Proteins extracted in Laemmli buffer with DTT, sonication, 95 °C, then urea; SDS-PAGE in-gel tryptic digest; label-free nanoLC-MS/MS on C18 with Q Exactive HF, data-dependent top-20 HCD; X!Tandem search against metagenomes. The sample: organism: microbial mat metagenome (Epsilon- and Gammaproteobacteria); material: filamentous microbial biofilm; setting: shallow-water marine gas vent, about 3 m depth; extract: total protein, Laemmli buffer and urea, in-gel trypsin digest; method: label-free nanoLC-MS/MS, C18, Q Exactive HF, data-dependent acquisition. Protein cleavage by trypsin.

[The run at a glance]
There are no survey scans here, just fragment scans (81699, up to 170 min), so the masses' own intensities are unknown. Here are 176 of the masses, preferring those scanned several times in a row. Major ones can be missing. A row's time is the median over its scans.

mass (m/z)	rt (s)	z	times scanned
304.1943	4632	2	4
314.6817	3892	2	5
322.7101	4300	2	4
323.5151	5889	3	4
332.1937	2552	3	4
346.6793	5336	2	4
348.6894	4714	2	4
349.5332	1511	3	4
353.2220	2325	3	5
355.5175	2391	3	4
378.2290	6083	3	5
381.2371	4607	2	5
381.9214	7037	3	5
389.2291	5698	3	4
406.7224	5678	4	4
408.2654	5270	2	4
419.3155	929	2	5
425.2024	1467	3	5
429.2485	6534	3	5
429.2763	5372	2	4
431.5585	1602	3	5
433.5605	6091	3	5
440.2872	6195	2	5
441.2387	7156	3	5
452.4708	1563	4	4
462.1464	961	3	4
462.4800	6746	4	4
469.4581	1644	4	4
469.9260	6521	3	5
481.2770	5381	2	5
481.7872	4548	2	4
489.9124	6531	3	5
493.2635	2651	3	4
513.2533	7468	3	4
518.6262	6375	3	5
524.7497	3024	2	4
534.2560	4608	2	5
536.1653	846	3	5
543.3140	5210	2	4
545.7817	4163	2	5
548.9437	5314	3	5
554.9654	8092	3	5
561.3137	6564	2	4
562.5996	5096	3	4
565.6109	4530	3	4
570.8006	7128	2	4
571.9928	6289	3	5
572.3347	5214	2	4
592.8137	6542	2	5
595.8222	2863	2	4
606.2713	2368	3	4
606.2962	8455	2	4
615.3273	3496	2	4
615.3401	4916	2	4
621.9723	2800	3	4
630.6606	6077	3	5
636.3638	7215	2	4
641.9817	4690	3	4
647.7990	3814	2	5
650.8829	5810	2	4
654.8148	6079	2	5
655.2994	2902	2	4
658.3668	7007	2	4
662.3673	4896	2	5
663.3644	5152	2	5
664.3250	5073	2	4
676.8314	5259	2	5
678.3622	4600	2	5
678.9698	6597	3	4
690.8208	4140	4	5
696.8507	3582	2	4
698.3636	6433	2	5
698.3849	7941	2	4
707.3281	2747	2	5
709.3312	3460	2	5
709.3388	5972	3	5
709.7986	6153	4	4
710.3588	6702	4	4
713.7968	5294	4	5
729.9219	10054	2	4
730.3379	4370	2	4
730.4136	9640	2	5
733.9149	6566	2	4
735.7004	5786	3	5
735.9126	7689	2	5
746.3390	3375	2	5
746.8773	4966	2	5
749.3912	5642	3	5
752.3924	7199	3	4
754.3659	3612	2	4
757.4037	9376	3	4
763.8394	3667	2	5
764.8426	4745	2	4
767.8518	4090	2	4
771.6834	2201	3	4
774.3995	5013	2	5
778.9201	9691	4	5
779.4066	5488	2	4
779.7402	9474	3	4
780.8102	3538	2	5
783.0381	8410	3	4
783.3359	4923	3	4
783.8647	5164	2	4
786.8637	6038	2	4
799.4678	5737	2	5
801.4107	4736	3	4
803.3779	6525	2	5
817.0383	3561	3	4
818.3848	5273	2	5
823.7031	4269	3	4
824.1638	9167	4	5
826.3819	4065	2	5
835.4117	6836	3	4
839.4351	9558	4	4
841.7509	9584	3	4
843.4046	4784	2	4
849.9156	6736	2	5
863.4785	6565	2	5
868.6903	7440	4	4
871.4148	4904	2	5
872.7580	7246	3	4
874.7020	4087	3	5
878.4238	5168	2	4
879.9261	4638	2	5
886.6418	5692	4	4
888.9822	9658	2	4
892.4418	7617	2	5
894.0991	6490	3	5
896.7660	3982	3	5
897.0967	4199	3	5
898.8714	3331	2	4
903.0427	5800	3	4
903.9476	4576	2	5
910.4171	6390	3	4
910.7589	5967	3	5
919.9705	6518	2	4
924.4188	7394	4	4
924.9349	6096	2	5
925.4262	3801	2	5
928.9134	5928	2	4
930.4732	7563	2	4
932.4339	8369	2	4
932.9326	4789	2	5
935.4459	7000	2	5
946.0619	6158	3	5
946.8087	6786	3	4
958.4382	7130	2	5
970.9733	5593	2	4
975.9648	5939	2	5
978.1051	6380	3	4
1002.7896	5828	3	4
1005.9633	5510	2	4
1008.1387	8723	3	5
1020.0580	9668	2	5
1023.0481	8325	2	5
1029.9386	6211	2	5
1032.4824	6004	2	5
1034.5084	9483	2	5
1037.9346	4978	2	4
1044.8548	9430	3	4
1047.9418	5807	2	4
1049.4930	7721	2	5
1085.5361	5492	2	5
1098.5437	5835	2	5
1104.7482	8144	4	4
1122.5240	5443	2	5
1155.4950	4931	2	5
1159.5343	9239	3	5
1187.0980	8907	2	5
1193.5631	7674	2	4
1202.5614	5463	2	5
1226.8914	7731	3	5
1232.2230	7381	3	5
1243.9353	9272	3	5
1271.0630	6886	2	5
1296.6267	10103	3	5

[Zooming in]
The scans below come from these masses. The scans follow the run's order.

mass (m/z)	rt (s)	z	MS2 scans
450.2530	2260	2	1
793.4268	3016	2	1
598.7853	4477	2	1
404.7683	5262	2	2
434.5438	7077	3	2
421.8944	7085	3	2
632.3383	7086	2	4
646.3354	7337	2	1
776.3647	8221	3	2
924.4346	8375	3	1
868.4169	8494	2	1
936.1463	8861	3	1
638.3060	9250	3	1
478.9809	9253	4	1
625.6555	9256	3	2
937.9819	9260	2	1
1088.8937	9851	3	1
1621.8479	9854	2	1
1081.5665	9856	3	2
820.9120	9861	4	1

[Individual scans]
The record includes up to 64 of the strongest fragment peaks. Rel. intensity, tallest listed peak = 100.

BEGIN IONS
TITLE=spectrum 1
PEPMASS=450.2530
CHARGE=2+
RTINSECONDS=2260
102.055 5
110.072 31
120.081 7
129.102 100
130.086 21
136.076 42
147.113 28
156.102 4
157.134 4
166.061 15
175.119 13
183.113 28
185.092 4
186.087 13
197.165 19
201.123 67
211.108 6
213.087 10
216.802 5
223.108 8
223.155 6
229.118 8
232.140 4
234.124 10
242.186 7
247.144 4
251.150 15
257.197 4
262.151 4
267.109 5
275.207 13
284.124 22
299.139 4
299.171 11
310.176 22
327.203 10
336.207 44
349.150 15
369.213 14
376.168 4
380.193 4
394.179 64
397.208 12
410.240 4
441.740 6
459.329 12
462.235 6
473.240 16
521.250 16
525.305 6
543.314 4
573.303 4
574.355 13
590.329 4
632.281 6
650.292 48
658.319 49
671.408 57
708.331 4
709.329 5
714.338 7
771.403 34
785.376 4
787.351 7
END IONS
Candidate: KIYNAYK
Match confidence: low, 50%
Also possible: KIGQYYK, very low, 10%
Peak assignments (top candidate):
y1-H2O 129.102
y1-NH3 130.086
imm Y 136.076
y1 147.113
b2 242.186
y2 310.176
int YNA 349.150
precursor-NH3^2 441.740
int IYNA 462.235
b5-NH3 573.303
b5 590.329
y5 658.319
y6 771.403

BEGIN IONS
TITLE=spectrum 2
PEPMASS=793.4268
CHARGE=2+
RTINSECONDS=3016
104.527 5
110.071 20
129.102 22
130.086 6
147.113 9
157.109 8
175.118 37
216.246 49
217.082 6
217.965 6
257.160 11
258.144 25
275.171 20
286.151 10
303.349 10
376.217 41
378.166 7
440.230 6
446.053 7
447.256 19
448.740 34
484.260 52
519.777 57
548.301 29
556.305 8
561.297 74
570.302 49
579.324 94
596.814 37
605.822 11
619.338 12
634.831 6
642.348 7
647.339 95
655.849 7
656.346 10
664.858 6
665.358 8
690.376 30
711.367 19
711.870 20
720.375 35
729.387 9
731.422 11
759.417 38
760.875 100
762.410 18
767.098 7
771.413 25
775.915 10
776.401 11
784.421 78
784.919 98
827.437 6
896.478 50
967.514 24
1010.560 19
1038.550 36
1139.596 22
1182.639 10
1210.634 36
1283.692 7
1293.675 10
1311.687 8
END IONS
Candidate: RGLMTTVHAATATQK
Match confidence: high, 99%
Peak assignments:
imm H 110.071
y1-H2O 129.102
y1-NH3 130.086
y1 147.113
y2-H2O 257.160
y2-NH3 258.144
y2 275.171
y3 376.217
b8-NH3^2 440.230
y4 447.256
b8^2 448.740
b9^2 484.260
b10^2 519.777
y5 548.301
b11-H2O^2 561.297
b11^2 570.302
b12-H2O^2 596.814
b12^2 605.822
y6 619.338
b13-H2O^2 647.339
b13^2 656.346
y7 690.376
b14-H2O^2 711.367
b14-H2O^2 13C 711.870
b14^2 720.375
a7 731.422
b7 759.417
precursor-H2O^2 784.421
precursor-NH3^2 784.919
y8 827.437
b8 896.478
b9 967.514
a10 1010.560
b10 1038.550
b11 1139.596
a12 1182.639
b12 1210.634
a13 1283.692
b13-H2O 1293.675
b13 1311.687

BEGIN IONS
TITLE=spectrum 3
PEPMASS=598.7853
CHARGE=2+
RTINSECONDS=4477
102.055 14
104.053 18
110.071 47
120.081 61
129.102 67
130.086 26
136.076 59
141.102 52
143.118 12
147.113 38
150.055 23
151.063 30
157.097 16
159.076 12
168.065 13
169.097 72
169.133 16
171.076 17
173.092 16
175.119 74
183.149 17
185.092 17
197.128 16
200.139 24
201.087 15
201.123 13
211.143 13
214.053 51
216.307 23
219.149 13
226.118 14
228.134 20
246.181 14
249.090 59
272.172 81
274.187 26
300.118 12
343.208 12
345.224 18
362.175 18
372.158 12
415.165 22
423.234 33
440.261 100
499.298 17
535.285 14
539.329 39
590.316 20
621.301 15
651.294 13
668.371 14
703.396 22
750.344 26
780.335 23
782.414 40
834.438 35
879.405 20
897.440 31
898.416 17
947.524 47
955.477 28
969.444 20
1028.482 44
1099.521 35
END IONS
Candidate: PAMDNEVPPAR
Match confidence: fairly high, 90%
Peak assignments:
imm E 102.055
imm M 104.053
a2 141.102
b2 169.097
y1 175.119
y3 343.208
b4 415.165
y4-NH3 423.234
y4 440.261
y5 539.329
y6 668.371
y7 782.414
y8 897.440
y9 1028.482
y10 1099.521

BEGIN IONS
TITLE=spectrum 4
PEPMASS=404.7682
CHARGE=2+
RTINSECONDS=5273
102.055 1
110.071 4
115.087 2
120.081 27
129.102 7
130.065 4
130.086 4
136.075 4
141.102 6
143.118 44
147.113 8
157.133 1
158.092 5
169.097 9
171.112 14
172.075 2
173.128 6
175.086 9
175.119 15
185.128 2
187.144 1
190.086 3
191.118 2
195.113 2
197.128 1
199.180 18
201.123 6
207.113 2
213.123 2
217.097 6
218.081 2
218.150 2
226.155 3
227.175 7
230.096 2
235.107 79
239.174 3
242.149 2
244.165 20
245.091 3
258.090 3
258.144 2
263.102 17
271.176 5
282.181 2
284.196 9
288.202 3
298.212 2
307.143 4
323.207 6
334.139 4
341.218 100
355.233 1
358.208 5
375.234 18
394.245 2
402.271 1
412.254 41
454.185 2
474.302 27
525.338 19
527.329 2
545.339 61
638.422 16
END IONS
Candidate: GLIIAPPK
Match confidence: high, 99%
Peak assignments:
y1-H2O 129.102
y1-NH3 130.086
a2 143.118
y1 147.113
b2 171.112
y2-H2O 226.155
y2 244.165
int IAP 282.181
b3 284.196
int IIA 298.212
y3-H2O 323.207
y3 341.218
y4-H2O 394.245
y4 412.254
y5 525.338
y6 638.422

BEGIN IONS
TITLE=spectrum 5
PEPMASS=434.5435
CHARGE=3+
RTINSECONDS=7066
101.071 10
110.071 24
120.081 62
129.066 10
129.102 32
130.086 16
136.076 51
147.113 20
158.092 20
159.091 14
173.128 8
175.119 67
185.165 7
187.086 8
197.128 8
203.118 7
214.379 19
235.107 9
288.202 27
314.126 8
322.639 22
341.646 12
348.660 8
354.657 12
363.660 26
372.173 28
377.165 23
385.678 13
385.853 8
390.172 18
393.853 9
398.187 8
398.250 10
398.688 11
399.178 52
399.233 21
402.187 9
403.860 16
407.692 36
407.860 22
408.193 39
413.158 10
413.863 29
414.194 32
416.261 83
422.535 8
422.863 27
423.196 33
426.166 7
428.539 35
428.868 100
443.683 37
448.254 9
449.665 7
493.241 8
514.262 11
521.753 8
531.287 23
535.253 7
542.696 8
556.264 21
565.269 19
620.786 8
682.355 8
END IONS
Candidate: QSTLGFVDQLR, carrying a calcium ion in place of two protons (+37.947 Da) at an undetermined site
Match confidence: fairly high, 90%
Peak assignments:
a1 101.071
imm F 120.081
y1-NH3 158.092
y1 175.119
y2 288.202
y3-H2O 398.250
y3-NH3 399.233
y6^2 408.193
y3 416.261
precursor-H2O^3 428.539
precursor-NH3^3 428.868
y8^2 493.241
y9-NH3^2 535.253

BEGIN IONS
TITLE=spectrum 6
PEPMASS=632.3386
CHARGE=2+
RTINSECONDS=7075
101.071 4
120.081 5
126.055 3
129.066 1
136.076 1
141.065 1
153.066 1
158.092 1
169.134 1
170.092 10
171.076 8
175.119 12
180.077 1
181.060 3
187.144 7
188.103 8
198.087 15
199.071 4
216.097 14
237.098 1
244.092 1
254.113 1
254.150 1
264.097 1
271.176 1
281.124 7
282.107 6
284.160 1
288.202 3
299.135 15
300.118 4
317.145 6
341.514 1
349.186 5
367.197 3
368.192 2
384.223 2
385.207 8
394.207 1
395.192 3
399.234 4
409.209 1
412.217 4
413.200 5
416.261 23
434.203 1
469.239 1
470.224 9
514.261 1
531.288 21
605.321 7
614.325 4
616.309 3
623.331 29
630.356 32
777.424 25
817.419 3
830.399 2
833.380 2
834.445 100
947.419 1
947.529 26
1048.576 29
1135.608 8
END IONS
Relative to scan 5, the neutral mass is about 37.95 Da lighter. Shared peaks include scan 5's y1, y2 and y3.
Candidate: QSTLGFVDQLR
Match confidence: high, 99%
Peak assignments:
a1 101.071
imm F 120.081
y1-NH3 158.092
y1 175.119
a2 188.103
b2-H2O 198.087
b2-NH3 199.071
b2 216.097
int DQ 244.092
y2-NH3 271.176
y2 288.202
b3-H2O 299.135
b3-NH3 300.118
b3 317.145
y3-NH3 399.234
y7-NH3^2 409.209
b4-H2O 412.217
b4-NH3 413.200
y3 416.261
b5-H2O 469.239
b5-NH3 470.224
y4-NH3 514.261
y4 531.288
b6-H2O 616.309
precursor-H2O^2 623.331
y5 630.356
y6 777.424
y7-NH3 817.419
b8-H2O 830.399
y7 834.445
y8 947.529
y9 1048.576
y10 1135.608

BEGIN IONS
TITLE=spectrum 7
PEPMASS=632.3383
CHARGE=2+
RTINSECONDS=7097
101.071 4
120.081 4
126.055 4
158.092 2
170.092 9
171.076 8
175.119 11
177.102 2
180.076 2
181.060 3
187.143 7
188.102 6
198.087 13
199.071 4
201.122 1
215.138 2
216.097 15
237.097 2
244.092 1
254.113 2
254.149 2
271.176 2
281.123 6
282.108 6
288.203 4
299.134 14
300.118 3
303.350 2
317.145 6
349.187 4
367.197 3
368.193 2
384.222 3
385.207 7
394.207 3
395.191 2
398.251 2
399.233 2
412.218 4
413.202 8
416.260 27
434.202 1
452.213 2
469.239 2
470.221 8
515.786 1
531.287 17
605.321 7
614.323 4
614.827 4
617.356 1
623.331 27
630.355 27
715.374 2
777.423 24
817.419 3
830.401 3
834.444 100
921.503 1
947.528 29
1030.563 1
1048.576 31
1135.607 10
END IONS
The same precursor as scan 6 and at about the same time. Shared peaks include scan 6's y3, y4, y5, y6, y7, y8, y9 and y10.
Candidate: QSTLGFVDQLR
Match confidence: high, 99%
Peak assignments:
a1 101.071
imm F 120.081
y1-NH3 158.092
y1 175.119
int TL-CO 187.143
a2 188.102
b2-H2O 198.087
b2-NH3 199.071
int TL 215.138
b2 216.097
int DQ 244.092
y2-NH3 271.176
y2 288.203
b3-H2O 299.134
b3-NH3 300.118
b3 317.145
y3-H2O 398.251
y3-NH3 399.233
b4-H2O 412.218
b4-NH3 413.202
y3 416.260
b5-H2O 469.239
b5-NH3 470.221
y9-H2O^2 515.786
y4 531.287
precursor-H2O^2 623.331
y5 630.355
b7-H2O 715.374
y6 777.423
y7-NH3 817.419
b8-H2O 830.401
y7 834.444
y8 947.528
y9-H2O 1030.563
y9 1048.576
y10 1135.607

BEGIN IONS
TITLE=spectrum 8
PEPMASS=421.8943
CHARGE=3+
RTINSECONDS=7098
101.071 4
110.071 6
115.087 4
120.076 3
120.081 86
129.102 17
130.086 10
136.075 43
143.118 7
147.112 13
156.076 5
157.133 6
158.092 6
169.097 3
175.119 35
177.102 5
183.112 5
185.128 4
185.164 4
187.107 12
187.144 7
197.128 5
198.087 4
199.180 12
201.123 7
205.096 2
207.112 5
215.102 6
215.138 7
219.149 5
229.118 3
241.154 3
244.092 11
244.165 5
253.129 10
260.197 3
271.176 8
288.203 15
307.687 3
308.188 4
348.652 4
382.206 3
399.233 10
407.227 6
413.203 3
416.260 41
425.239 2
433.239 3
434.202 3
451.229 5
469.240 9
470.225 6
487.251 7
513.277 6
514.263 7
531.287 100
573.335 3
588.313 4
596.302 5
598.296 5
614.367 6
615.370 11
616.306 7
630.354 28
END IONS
The same neutral mass as scan 7, at another charge and at about the same time. The peaks in common include scan 7's y1, y2, y3, y4 and y5.
Candidate: QSTLGFVDQLR
Match confidence: high, 99%
Peak assignments:
a1 101.071
imm F 120.081
y1-NH3 158.092
y1 175.119
int GF-CO 177.102
int VD-CO 187.107
int TL-CO 187.144
int TL-H2O 197.128
b2-H2O 198.087
int GF 205.096
int VD 215.102
int TL 215.138
int DQ 244.092
y2-NH3 271.176
y2 288.203
y3-NH3 399.233
b4-NH3 413.203
y3 416.260
b5-H2O 469.240
b5-NH3 470.225
b5 487.251
y4-H2O 513.277
y4-NH3 514.263
y4 531.287
b6-H2O 616.306
y5 630.354

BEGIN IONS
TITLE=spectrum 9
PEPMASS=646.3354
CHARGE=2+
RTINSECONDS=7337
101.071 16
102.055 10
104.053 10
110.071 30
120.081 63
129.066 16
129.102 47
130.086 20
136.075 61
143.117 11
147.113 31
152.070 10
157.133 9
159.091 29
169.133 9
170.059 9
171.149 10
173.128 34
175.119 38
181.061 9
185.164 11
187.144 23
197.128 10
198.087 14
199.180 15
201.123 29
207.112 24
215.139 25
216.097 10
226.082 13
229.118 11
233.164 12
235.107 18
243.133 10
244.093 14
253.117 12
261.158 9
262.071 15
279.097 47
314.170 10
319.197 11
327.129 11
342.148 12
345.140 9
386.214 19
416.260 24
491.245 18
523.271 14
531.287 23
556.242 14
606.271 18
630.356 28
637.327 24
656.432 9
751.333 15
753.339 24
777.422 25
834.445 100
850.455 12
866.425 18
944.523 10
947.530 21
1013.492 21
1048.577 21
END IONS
Relative to scan 6, this peptide measures about 27.99 Da heavier. The peaks in common include scan 6's y1, y3, y4, y5, y6, y7, y8 and y9. Shifted by that mass: that scan's b2 to 244.093, b3 to 345.140.
Candidate: QS(+27.99)TLGFVDQLR
Match confidence: fairly high, 85%
Peak assignments:
a1 101.071
imm F 120.081
y1 175.119
a2 216.097
b2-H2O 226.082
b2 244.093
b3-H2O 327.129
b3 345.140
y3 416.260
y4 531.287
y5 630.356
precursor-H2O^2 637.327
y6 777.422
y7 834.445
y8 947.530
y9 1048.577

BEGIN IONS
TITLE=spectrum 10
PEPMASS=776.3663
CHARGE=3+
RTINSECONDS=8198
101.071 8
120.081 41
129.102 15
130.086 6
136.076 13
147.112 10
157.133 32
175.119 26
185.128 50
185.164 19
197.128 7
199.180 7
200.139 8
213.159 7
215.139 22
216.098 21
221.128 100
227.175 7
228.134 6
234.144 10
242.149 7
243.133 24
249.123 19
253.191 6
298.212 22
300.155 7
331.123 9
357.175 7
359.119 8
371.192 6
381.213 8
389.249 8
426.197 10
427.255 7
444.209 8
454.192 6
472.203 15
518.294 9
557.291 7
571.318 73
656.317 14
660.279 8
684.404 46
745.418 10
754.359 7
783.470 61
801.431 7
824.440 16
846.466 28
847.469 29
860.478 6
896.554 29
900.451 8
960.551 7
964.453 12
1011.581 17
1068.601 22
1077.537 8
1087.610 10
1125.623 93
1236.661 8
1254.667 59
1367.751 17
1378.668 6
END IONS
Candidate: TFNTDLQEATELGHM(+15.99)LEFSK
Match confidence: fairly high, 90%
Peak assignments:
imm Q 101.071
imm F 120.081
y1-H2O 129.102
y1-NH3 130.086
y1 147.112
a2 221.128
y2 234.144
b2 249.123
y3 381.213
y13^2 754.359
y8-CH4SO 900.451
y8 964.453
y9 1077.537
y12 1378.668

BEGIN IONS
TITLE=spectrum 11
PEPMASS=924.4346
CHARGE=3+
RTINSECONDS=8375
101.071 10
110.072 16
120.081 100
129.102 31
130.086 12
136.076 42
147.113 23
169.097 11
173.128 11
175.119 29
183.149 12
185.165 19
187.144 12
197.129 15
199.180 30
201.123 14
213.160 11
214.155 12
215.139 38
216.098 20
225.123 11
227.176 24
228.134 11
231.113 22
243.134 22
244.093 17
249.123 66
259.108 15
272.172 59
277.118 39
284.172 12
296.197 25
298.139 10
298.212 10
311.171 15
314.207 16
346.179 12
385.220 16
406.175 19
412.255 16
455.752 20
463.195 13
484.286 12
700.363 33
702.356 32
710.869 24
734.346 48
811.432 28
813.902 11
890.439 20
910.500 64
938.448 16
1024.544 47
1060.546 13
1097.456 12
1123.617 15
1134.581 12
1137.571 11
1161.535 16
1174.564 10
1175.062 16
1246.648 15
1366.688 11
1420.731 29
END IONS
Candidate: EFFGSSQLSQFM(+15.99)DQVNPLSEVTHK
Match confidence: high, 99%
Peak assignments:
imm Q 101.071
imm H 110.072
imm F 120.081
y1-H2O 129.102
y1-NH3 130.086
y1 147.113
a2 249.123
b2-H2O 259.108
b2 277.118
y2 284.172
int VNP 311.171
y3 385.220
b3-H2O 406.175
y8^2 455.752
b4-H2O 463.195
y4 484.286
y6 700.363
y8 910.500
y16^2 938.448
y9 1024.544
y10 1123.617
y21^2 1174.564
y21^2 13C 1175.062
y12 1366.688

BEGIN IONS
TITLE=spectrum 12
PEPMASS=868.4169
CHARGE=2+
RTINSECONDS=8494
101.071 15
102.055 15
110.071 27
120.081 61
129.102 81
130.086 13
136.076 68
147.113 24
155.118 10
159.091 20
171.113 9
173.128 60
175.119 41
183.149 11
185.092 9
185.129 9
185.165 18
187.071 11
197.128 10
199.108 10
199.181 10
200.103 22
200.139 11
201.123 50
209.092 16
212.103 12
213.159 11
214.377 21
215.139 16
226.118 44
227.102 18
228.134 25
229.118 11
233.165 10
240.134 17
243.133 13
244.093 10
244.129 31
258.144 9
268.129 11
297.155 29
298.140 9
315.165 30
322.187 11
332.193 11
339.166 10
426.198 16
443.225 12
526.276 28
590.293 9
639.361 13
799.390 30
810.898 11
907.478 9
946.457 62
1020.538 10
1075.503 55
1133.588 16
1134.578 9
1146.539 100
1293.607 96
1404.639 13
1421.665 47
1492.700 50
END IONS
Candidate: DKAQFAEFC(+57.02)IGFFR
Match confidence: high, 99%
Peak assignments:
imm Q 101.071
imm E 102.055
imm F 120.081
int IG 171.113
y1 175.119
int AQ 200.103
int KA 200.139
b2-H2O 226.118
b2-NH3 227.102
b2 244.129
b3-H2O 297.155
b3-NH3 298.140
b3 315.165
y2 322.187
b4-NH3 426.198
b4 443.225
y4 526.276
b5 590.293
y5 639.361
y6 799.390
y13^2 810.898
y7 946.457
y8 1075.503
y9 1146.539
y10 1293.607
y11-NH3 1404.639
y11 1421.665
y12 1492.700

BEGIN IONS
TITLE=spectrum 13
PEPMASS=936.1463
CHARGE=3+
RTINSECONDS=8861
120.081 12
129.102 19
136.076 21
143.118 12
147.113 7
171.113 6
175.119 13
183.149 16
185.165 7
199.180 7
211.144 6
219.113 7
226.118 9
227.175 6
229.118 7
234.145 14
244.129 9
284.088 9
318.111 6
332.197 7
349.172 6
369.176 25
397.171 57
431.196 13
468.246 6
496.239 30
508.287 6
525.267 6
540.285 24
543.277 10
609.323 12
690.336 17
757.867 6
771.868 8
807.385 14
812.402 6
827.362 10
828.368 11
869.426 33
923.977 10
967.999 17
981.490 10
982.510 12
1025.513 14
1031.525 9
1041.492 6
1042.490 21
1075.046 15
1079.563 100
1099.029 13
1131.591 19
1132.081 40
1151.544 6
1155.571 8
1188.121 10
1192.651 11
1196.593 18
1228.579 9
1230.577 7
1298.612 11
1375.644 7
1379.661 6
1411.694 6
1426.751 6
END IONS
Candidate: IDMALLVDGLQSEREQGITIDVAYR selected as M+1
Match confidence: fairly high, 90%
Peak assignments:
imm Y 136.076
y1 175.119
b2 229.118
b4 431.196
y4 508.287
y17^2 967.999
y18^2 1025.513
y19^2 1075.046
y20^2 1131.591
y21^2 1188.121

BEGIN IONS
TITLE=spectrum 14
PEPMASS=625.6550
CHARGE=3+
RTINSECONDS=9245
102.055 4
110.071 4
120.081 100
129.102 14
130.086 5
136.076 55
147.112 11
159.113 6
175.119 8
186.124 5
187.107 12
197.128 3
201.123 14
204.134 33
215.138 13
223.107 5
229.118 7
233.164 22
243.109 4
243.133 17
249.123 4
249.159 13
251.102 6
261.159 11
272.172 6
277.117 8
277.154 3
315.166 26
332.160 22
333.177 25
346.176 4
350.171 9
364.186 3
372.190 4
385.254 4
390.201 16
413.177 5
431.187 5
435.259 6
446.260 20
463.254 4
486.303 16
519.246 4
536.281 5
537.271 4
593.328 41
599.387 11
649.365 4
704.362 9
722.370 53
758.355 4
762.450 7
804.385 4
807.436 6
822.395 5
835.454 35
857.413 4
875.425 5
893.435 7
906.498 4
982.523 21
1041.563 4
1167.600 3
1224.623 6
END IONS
Candidate: VSYISTGGGAFLEFLEGK
Match confidence: high, 99%
Peak assignments:
imm E 102.055
imm F 120.081
y1-H2O 129.102
y1-NH3 130.086
imm Y 136.076
y1 147.112
a2 159.113
y2-H2O 186.124
b2 187.107
int IS 201.123
y2 204.134
int LE-CO 215.138
int SY-CO 223.107
int FL-CO 233.164
int GGGA 243.109
int LE 243.133
int EF-CO 249.123
int YI-CO 249.159
int SY 251.102
int FL 261.159
int EF 277.117
int YI 277.154
y3-H2O 315.166
b3-H2O 332.160
y3 333.177
int SYI-H2O 346.176
b3 350.171
int SYI 364.186
int FLE-H2O 372.190
int FLE 390.201
a4 435.259
y4 446.260
b4 463.254
int EFLE 519.246
int FLEF 537.271
y5 593.328
y6-H2O 704.362
y6 722.370
b9-H2O 804.385
b9 822.395
y7 835.454
b10-H2O 875.425
b10 893.435
y8 982.523
y11 1167.600
y12 1224.623

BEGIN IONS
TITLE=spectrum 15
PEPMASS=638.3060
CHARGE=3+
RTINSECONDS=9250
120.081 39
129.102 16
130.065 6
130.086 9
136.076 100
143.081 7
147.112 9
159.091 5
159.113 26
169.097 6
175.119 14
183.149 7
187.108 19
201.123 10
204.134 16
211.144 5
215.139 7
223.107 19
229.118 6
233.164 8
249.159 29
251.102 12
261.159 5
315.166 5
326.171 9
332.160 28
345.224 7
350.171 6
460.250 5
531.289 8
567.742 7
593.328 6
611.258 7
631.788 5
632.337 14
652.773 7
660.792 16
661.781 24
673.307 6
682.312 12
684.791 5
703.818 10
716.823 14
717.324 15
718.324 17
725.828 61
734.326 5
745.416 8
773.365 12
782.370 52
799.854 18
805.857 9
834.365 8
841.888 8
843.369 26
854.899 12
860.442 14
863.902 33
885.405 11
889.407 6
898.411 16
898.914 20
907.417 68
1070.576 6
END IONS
Relative to scan 14, the neutral mass is about 37.95 Da heavier. The peaks in common include that scan's b2, b3, y1, y2 and y5.
Candidate: VSYISTGGGAFLEFLEGK + a calcium ion in place of two protons (+37.947 Da) (site open)
Match confidence: fairly high, 90%
Peak assignments:
imm F 120.081
y1-H2O 129.102
y1-NH3 130.086
imm Y 136.076
y1 147.112
a2 159.113
b2-H2O 169.097
b2 187.108
int IS 201.123
y2 204.134
int SY-CO 223.107
int FL-CO 233.164
int SY 251.102
int FL 261.159
y3-H2O 315.166
b3-H2O 332.160
b3 350.171
y5 593.328
y12^2 631.788
y13-H2O^2 673.307
y13^2 682.312
y14-H2O^2 716.823
y14-H2O^2 13C 717.324
y14^2 725.828
y15-H2O^2 773.365
y15^2 782.370
y16-H2O^2 854.899
y16^2 863.902
y17-H2O^2 898.411
y17-H2O^2 13C 898.914
y17^2 907.417

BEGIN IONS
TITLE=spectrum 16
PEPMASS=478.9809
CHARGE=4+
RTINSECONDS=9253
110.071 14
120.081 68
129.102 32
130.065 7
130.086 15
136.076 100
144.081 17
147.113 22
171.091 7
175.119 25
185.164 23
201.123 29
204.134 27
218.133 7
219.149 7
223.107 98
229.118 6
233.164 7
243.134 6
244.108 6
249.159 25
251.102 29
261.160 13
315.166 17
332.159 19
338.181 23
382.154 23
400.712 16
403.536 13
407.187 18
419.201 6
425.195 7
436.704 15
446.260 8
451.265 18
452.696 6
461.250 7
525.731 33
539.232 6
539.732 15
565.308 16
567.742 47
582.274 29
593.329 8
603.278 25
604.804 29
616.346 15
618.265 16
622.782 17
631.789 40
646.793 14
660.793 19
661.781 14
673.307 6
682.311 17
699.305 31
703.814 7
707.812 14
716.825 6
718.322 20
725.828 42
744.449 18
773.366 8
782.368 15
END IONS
Same neutral mass as scan 15, at another charge and at about the same time. Shared peaks include scan 15's y1, y2, y5, y12^2, y13^2, y14^2 and y15^2.
Candidate: VSYISTGGGAFLEFLEGK plus a calcium ion in place of two protons (+37.947 Da), site not determined
Match confidence: fairly high, 90%
Peak assignments:
imm F 120.081
y1-H2O 129.102
y1-NH3 130.086
imm Y 136.076
y1 147.113
y2 204.134
y3-H2O 315.166
b3-H2O 332.159
y4 446.260
y5 593.329
y11^2 603.278
y12-H2O^2 622.782
y12^2 631.789
y13-H2O^2 673.307
y13^2 682.311
y14-H2O^2 716.825
y14^2 725.828
y15-H2O^2 773.366
y15^2 782.368

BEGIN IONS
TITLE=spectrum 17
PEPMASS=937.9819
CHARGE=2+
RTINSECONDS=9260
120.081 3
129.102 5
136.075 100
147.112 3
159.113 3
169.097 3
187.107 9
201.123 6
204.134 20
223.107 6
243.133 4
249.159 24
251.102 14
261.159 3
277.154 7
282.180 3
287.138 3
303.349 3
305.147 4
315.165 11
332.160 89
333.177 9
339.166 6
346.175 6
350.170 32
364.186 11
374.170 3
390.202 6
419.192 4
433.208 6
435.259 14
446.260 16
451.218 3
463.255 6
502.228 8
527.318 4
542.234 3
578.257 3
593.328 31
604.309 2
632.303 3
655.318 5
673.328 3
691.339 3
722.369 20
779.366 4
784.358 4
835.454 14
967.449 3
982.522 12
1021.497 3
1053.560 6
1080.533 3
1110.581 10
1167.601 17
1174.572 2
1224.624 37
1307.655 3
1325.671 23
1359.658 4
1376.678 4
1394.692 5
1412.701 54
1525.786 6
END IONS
Same neutral mass as scan 14, in a different charge state and at about the same time. Shared peaks include that scan's y3, y4, y5, y6, y7, y8, y11 and y12.
Candidate: VSYISTGGGAFLEFLEGK
Match confidence: high, 99%
Peak assignments:
imm F 120.081
y1-H2O 129.102
imm Y 136.075
y1 147.112
a2 159.113
b2-H2O 169.097
b2 187.107
int IS 201.123
y2 204.134
int SY-CO 223.107
int LE 243.133
int YI-CO 249.159
int SY 251.102
int FL 261.159
int YI 277.154
y3-H2O 315.165
b3-H2O 332.160
y3 333.177
int SYI-H2O 346.175
b3 350.170
int SYI 364.186
int FLE 390.202
a4 435.259
y4 446.260
int SYIS 451.218
b4 463.255
y5 593.328
y6 722.369
y7 835.454
y8 982.522
y9 1053.560
y10 1110.581
y11 1167.601
y12 1224.624
y13-H2O 1307.655
y13 1325.671
y14-H2O 1394.692
y14 1412.701
y15 1525.786

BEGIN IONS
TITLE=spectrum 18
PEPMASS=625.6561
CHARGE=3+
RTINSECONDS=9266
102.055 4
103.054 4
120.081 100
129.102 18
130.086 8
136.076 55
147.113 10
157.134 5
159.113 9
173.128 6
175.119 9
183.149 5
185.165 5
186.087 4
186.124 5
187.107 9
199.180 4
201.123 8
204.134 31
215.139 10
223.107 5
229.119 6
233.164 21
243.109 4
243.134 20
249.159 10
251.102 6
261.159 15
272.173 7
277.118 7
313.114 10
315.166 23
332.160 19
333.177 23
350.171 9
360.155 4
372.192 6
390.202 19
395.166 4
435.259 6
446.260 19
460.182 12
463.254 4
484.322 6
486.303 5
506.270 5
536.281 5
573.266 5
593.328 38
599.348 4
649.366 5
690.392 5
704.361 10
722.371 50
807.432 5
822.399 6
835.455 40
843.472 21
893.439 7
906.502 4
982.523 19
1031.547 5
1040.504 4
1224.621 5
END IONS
Same neutral mass as scan 17, at another charge and at about the same time. Recurring here: that scan's y2, y3, y4, y5, y6, y7, y8 and y12.
Candidate: VSYISTGGGAFLEFLEGK
Match confidence: high, 99%
Peak assignments:
imm E 102.055
imm F 120.081
y1-H2O 129.102
y1-NH3 130.086
imm Y 136.076
y1 147.113
a2 159.113
int IS-CO 173.128
int GGA 186.087
y2-H2O 186.124
b2 187.107
int IS 201.123
y2 204.134
int LE-CO 215.139
int SY-CO 223.107
int FL-CO 233.164
int GGGA 243.109
int LE 243.134
int SY 251.102
int FL 261.159
int EF 277.118
y3-H2O 315.166
b3-H2O 332.160
y3 333.177
b3 350.171
int FLE-H2O 372.192
int FLE 390.202
a4 435.259
y4 446.260
b4 463.254
y5 593.328
y6-H2O 704.361
y6 722.371
b9 822.399
y7 835.455
b10 893.439
y8 982.523
b11 1040.504
y12 1224.621

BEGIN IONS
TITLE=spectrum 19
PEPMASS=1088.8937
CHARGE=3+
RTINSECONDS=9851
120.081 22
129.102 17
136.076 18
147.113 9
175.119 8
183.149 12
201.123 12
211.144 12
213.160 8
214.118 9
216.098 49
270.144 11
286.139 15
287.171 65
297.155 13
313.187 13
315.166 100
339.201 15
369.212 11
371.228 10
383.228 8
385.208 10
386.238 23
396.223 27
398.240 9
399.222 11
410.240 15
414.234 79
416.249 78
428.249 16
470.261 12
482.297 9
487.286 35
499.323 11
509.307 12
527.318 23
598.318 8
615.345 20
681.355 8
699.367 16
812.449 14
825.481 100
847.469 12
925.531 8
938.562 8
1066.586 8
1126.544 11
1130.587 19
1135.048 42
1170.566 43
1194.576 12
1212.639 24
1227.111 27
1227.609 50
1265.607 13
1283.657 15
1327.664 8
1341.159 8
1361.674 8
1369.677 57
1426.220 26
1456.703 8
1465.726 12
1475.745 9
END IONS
Candidate: TGGVVIGDIIAPIFFNTAEDGGC(+57.02)IPIQAPTAK + a sodium ion in place of a proton (+21.982 Da) (site open)
Match confidence: fairly high, 90%
Peak assignments:
imm F 120.081
y1-H2O 129.102
y1 147.113
int PI-CO 183.149
y2-NH3 201.123
int PI 211.144
int VI 213.160
int GGV 214.118
b3 216.098
int APT 270.144
int IGD 286.139
a4 287.171
b4-H2O 297.155
int IQA 313.187
b4 315.166
int PIQ 339.201
int VIGD 385.208
a5 386.238
b5-H2O 396.223
y4-H2O 398.240
y4-NH3 399.222
int PIQA 410.240
b5 414.234
y4 416.249
y5-NH3 470.261
y5 487.286
a6 499.323
b6-H2O 509.307
b6 527.318
y6-NH3 598.318
y6 615.345
b8-H2O 681.355
b8 699.367
b9 812.449
y8 825.481
b10 925.531
y9 938.562
y21-NH3^2 1126.544
y21^2 1135.048
y22^2 1170.566
y12 1212.639
y23^2 1227.111
y23^2 13C 1227.609
y24^2 1283.657
y13 1327.664
y25^2 1341.159
y26^2 1369.677
y27^2 1426.220
y28^2 1475.745

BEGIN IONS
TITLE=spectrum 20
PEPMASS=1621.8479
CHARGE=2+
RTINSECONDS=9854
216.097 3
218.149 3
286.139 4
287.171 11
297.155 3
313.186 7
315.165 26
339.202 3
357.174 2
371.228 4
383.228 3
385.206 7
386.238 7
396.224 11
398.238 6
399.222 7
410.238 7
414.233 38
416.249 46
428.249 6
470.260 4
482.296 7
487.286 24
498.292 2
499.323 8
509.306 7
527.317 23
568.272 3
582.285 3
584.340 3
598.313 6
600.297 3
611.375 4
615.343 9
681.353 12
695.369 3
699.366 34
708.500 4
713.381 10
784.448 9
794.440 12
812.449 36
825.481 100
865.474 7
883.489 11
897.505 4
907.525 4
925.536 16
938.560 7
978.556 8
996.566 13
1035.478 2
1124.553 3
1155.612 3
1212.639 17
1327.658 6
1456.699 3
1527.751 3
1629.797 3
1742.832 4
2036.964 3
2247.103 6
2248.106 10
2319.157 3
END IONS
Compared with scan 19, the neutral mass is about 21.98 Da lighter. The peaks in common include scan 19's b10, y4, y5, y6, y8, y9, y12 and y13.
Candidate: TGGVVIGDIIAPIFFNTAEDGGC(+57.02)IPIQAPTAK
Match confidence: high, 99%
Peak assignments:
b3 216.097
y2 218.149
int IGD 286.139
a4 287.171
b4-H2O 297.155
int IQA 313.186
b4 315.165
int PIQ 339.202
int VIGD 385.206
a5 386.238
b5-H2O 396.224
y4-H2O 398.238
y4-NH3 399.222
int PIQA 410.238
b5 414.233
y4 416.249
y5-NH3 470.260
y5 487.286
a6 499.323
b6-H2O 509.306
b6 527.317
b7 584.340
y6-NH3 598.313
y6 615.343
b8-H2O 681.353
b8 699.366
b9-H2O 794.440
b9 812.449
y8 825.481
b10-H2O 907.525
b10 925.536
y9 938.560
b11-H2O 978.556
b11 996.566
y11 1155.612
y12 1212.639
y13 1327.658
y14 1456.699
y15 1527.751
y17 1742.832
y19 2036.964
y21 2247.103
y21 13C 2248.106

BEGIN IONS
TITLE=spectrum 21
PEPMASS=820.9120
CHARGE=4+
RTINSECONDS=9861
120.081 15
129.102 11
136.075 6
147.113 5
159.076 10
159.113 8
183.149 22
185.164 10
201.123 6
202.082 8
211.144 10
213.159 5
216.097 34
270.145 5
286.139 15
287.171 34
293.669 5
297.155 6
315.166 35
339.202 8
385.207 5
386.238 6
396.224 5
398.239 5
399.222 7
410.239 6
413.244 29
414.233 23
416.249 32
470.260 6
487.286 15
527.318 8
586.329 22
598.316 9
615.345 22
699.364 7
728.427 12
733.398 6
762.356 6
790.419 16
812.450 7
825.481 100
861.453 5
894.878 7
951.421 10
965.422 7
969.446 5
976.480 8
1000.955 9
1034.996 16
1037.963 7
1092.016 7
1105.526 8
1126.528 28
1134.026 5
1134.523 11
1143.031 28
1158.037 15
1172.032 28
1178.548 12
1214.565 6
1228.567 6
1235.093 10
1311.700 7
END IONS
Relative to scan 20, the neutral mass is about 37.94 Da heavier. Recurring here: that scan's b5, b6, b8, b9, y4, y5, y6 and y8.
Candidate: TGGVVIGDIIAPIFFNTAEDGGC(+57.02)IPIQAPTAK with a calcium ion in place of two protons (+37.947 Da) (unlocalised)
Match confidence: fairly high, 90%
Peak assignments:
imm F 120.081
y1-H2O 129.102
y1 147.113
b2 159.076
int PI-CO 183.149
int VI-CO 185.164
y2-NH3 201.123
int PI 211.144
int VI 213.159
b3 216.097
int APT 270.145
int IGD 286.139
a4 287.171
b4-H2O 297.155
b4 315.166
int PIQ 339.202
int VIGD 385.207
a5 386.238
b5-H2O 396.224
y4-H2O 398.239
y4-NH3 399.222
int PIQA 410.239
y8^2 413.244
b5 414.233
y4 416.249
y5-NH3 470.260
y5 487.286
b6 527.318
y6-NH3 598.316
y6 615.345
b8 699.364
y7 728.427
b9 812.450
y8 825.481
y19^2 1037.963
y21-H2O^2 1134.026
y21-NH3^2 1134.523
y21^2 1143.031
y22^2 1178.548
y23^2 1235.093

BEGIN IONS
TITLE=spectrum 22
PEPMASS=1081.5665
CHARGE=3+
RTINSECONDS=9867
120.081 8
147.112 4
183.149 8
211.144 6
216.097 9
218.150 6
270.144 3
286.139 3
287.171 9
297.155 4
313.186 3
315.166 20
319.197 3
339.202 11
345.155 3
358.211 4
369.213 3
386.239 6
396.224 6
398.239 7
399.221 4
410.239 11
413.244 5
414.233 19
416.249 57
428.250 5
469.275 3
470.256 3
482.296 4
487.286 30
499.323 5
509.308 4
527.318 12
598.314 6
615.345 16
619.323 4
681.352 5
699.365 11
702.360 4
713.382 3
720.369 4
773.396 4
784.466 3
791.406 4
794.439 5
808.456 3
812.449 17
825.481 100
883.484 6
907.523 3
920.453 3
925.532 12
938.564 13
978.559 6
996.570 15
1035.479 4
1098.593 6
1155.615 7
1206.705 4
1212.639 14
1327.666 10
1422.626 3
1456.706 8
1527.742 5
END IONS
The same neutral mass as scan 20, at another charge and at about the same time. Recurring here: that scan's y6, y8, y9, y11, y12, y13, y14 and y15.
Candidate: TGGVVIGDIIAPIFFNTAEDGGC(+57.02)IPIQAPTAK
Match confidence: high, 99%
Peak assignments:
imm F 120.081
y1 147.112
int PI-CO 183.149
int PI 211.144
b3 216.097
y2 218.150
int APT 270.144
int IGD 286.139
a4 287.171
b4-H2O 297.155
int IQA 313.186
b4 315.166
y3 319.197
int PIQ 339.202
int PIF 358.211
a5 386.239
b5-H2O 396.224
y4-H2O 398.239
y4-NH3 399.221
int PIQA 410.239
y8^2 413.244
b5 414.233
y4 416.249
y5-H2O 469.275
y5-NH3 470.256
y5 487.286
a6 499.323
b6-H2O 509.308
b6 527.318
y6-NH3 598.314
y6 615.345
int PIFFN 619.323
b8-H2O 681.352
b8 699.365
int PIFFNT 720.369
b9-H2O 794.439
y8-NH3 808.456
b9 812.449
y8 825.481
b10-H2O 907.523
b10 925.532
y9 938.564
b11-H2O 978.559
b11 996.570
y10 1098.593
y11 1155.615
b13 1206.705
y12 1212.639
y13 1327.666
y14 1456.706
y15 1527.742

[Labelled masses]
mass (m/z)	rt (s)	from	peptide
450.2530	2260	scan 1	KIYNAYK (only a guess)
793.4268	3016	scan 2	RGLMTTVHAATATQK
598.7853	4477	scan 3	PAMDNEVPPAR
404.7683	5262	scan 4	GLIIAPPK
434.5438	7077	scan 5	QSTLGFVDQLR with a calcium ion in place of two protons (+37.947 Da) (unlocalised)
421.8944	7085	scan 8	QSTLGFVDQLR
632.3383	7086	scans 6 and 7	QSTLGFVDQLR
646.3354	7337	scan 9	QS(+27.99)TLGFVDQLR
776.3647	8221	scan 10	TFNTDLQEATELGHM(+15.99)LEFSK
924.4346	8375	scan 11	EFFGSSQLSQFM(+15.99)DQVNPLSEVTHK
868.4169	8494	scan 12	DKAQFAEFC(+57.02)IGFFR
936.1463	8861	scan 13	IDMALLVDGLQSEREQGITIDVAYR selected as M+1
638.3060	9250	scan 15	VSYISTGGGAFLEFLEGK + a calcium ion in place of two protons (+37.947 Da) (site open)
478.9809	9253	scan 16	VSYISTGGGAFLEFLEGK with a calcium ion in place of two protons (+37.947 Da) (unlocalised)
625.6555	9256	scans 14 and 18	VSYISTGGGAFLEFLEGK
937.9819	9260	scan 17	VSYISTGGGAFLEFLEGK
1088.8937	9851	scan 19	TGGVVIGDIIAPIFFNTAEDGGC(+57.02)IPIQAPTAK plus a sodium ion in place of a proton (+21.982 Da), site not determined
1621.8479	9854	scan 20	TGGVVIGDIIAPIFFNTAEDGGC(+57.02)IPIQAPTAK
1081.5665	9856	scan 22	TGGVVIGDIIAPIFFNTAEDGGC(+57.02)IPIQAPTAK
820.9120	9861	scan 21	TGGVVIGDIIAPIFFNTAEDGGC(+57.02)IPIQAPTAK + a calcium ion in place of two protons (+37.947 Da) (site open)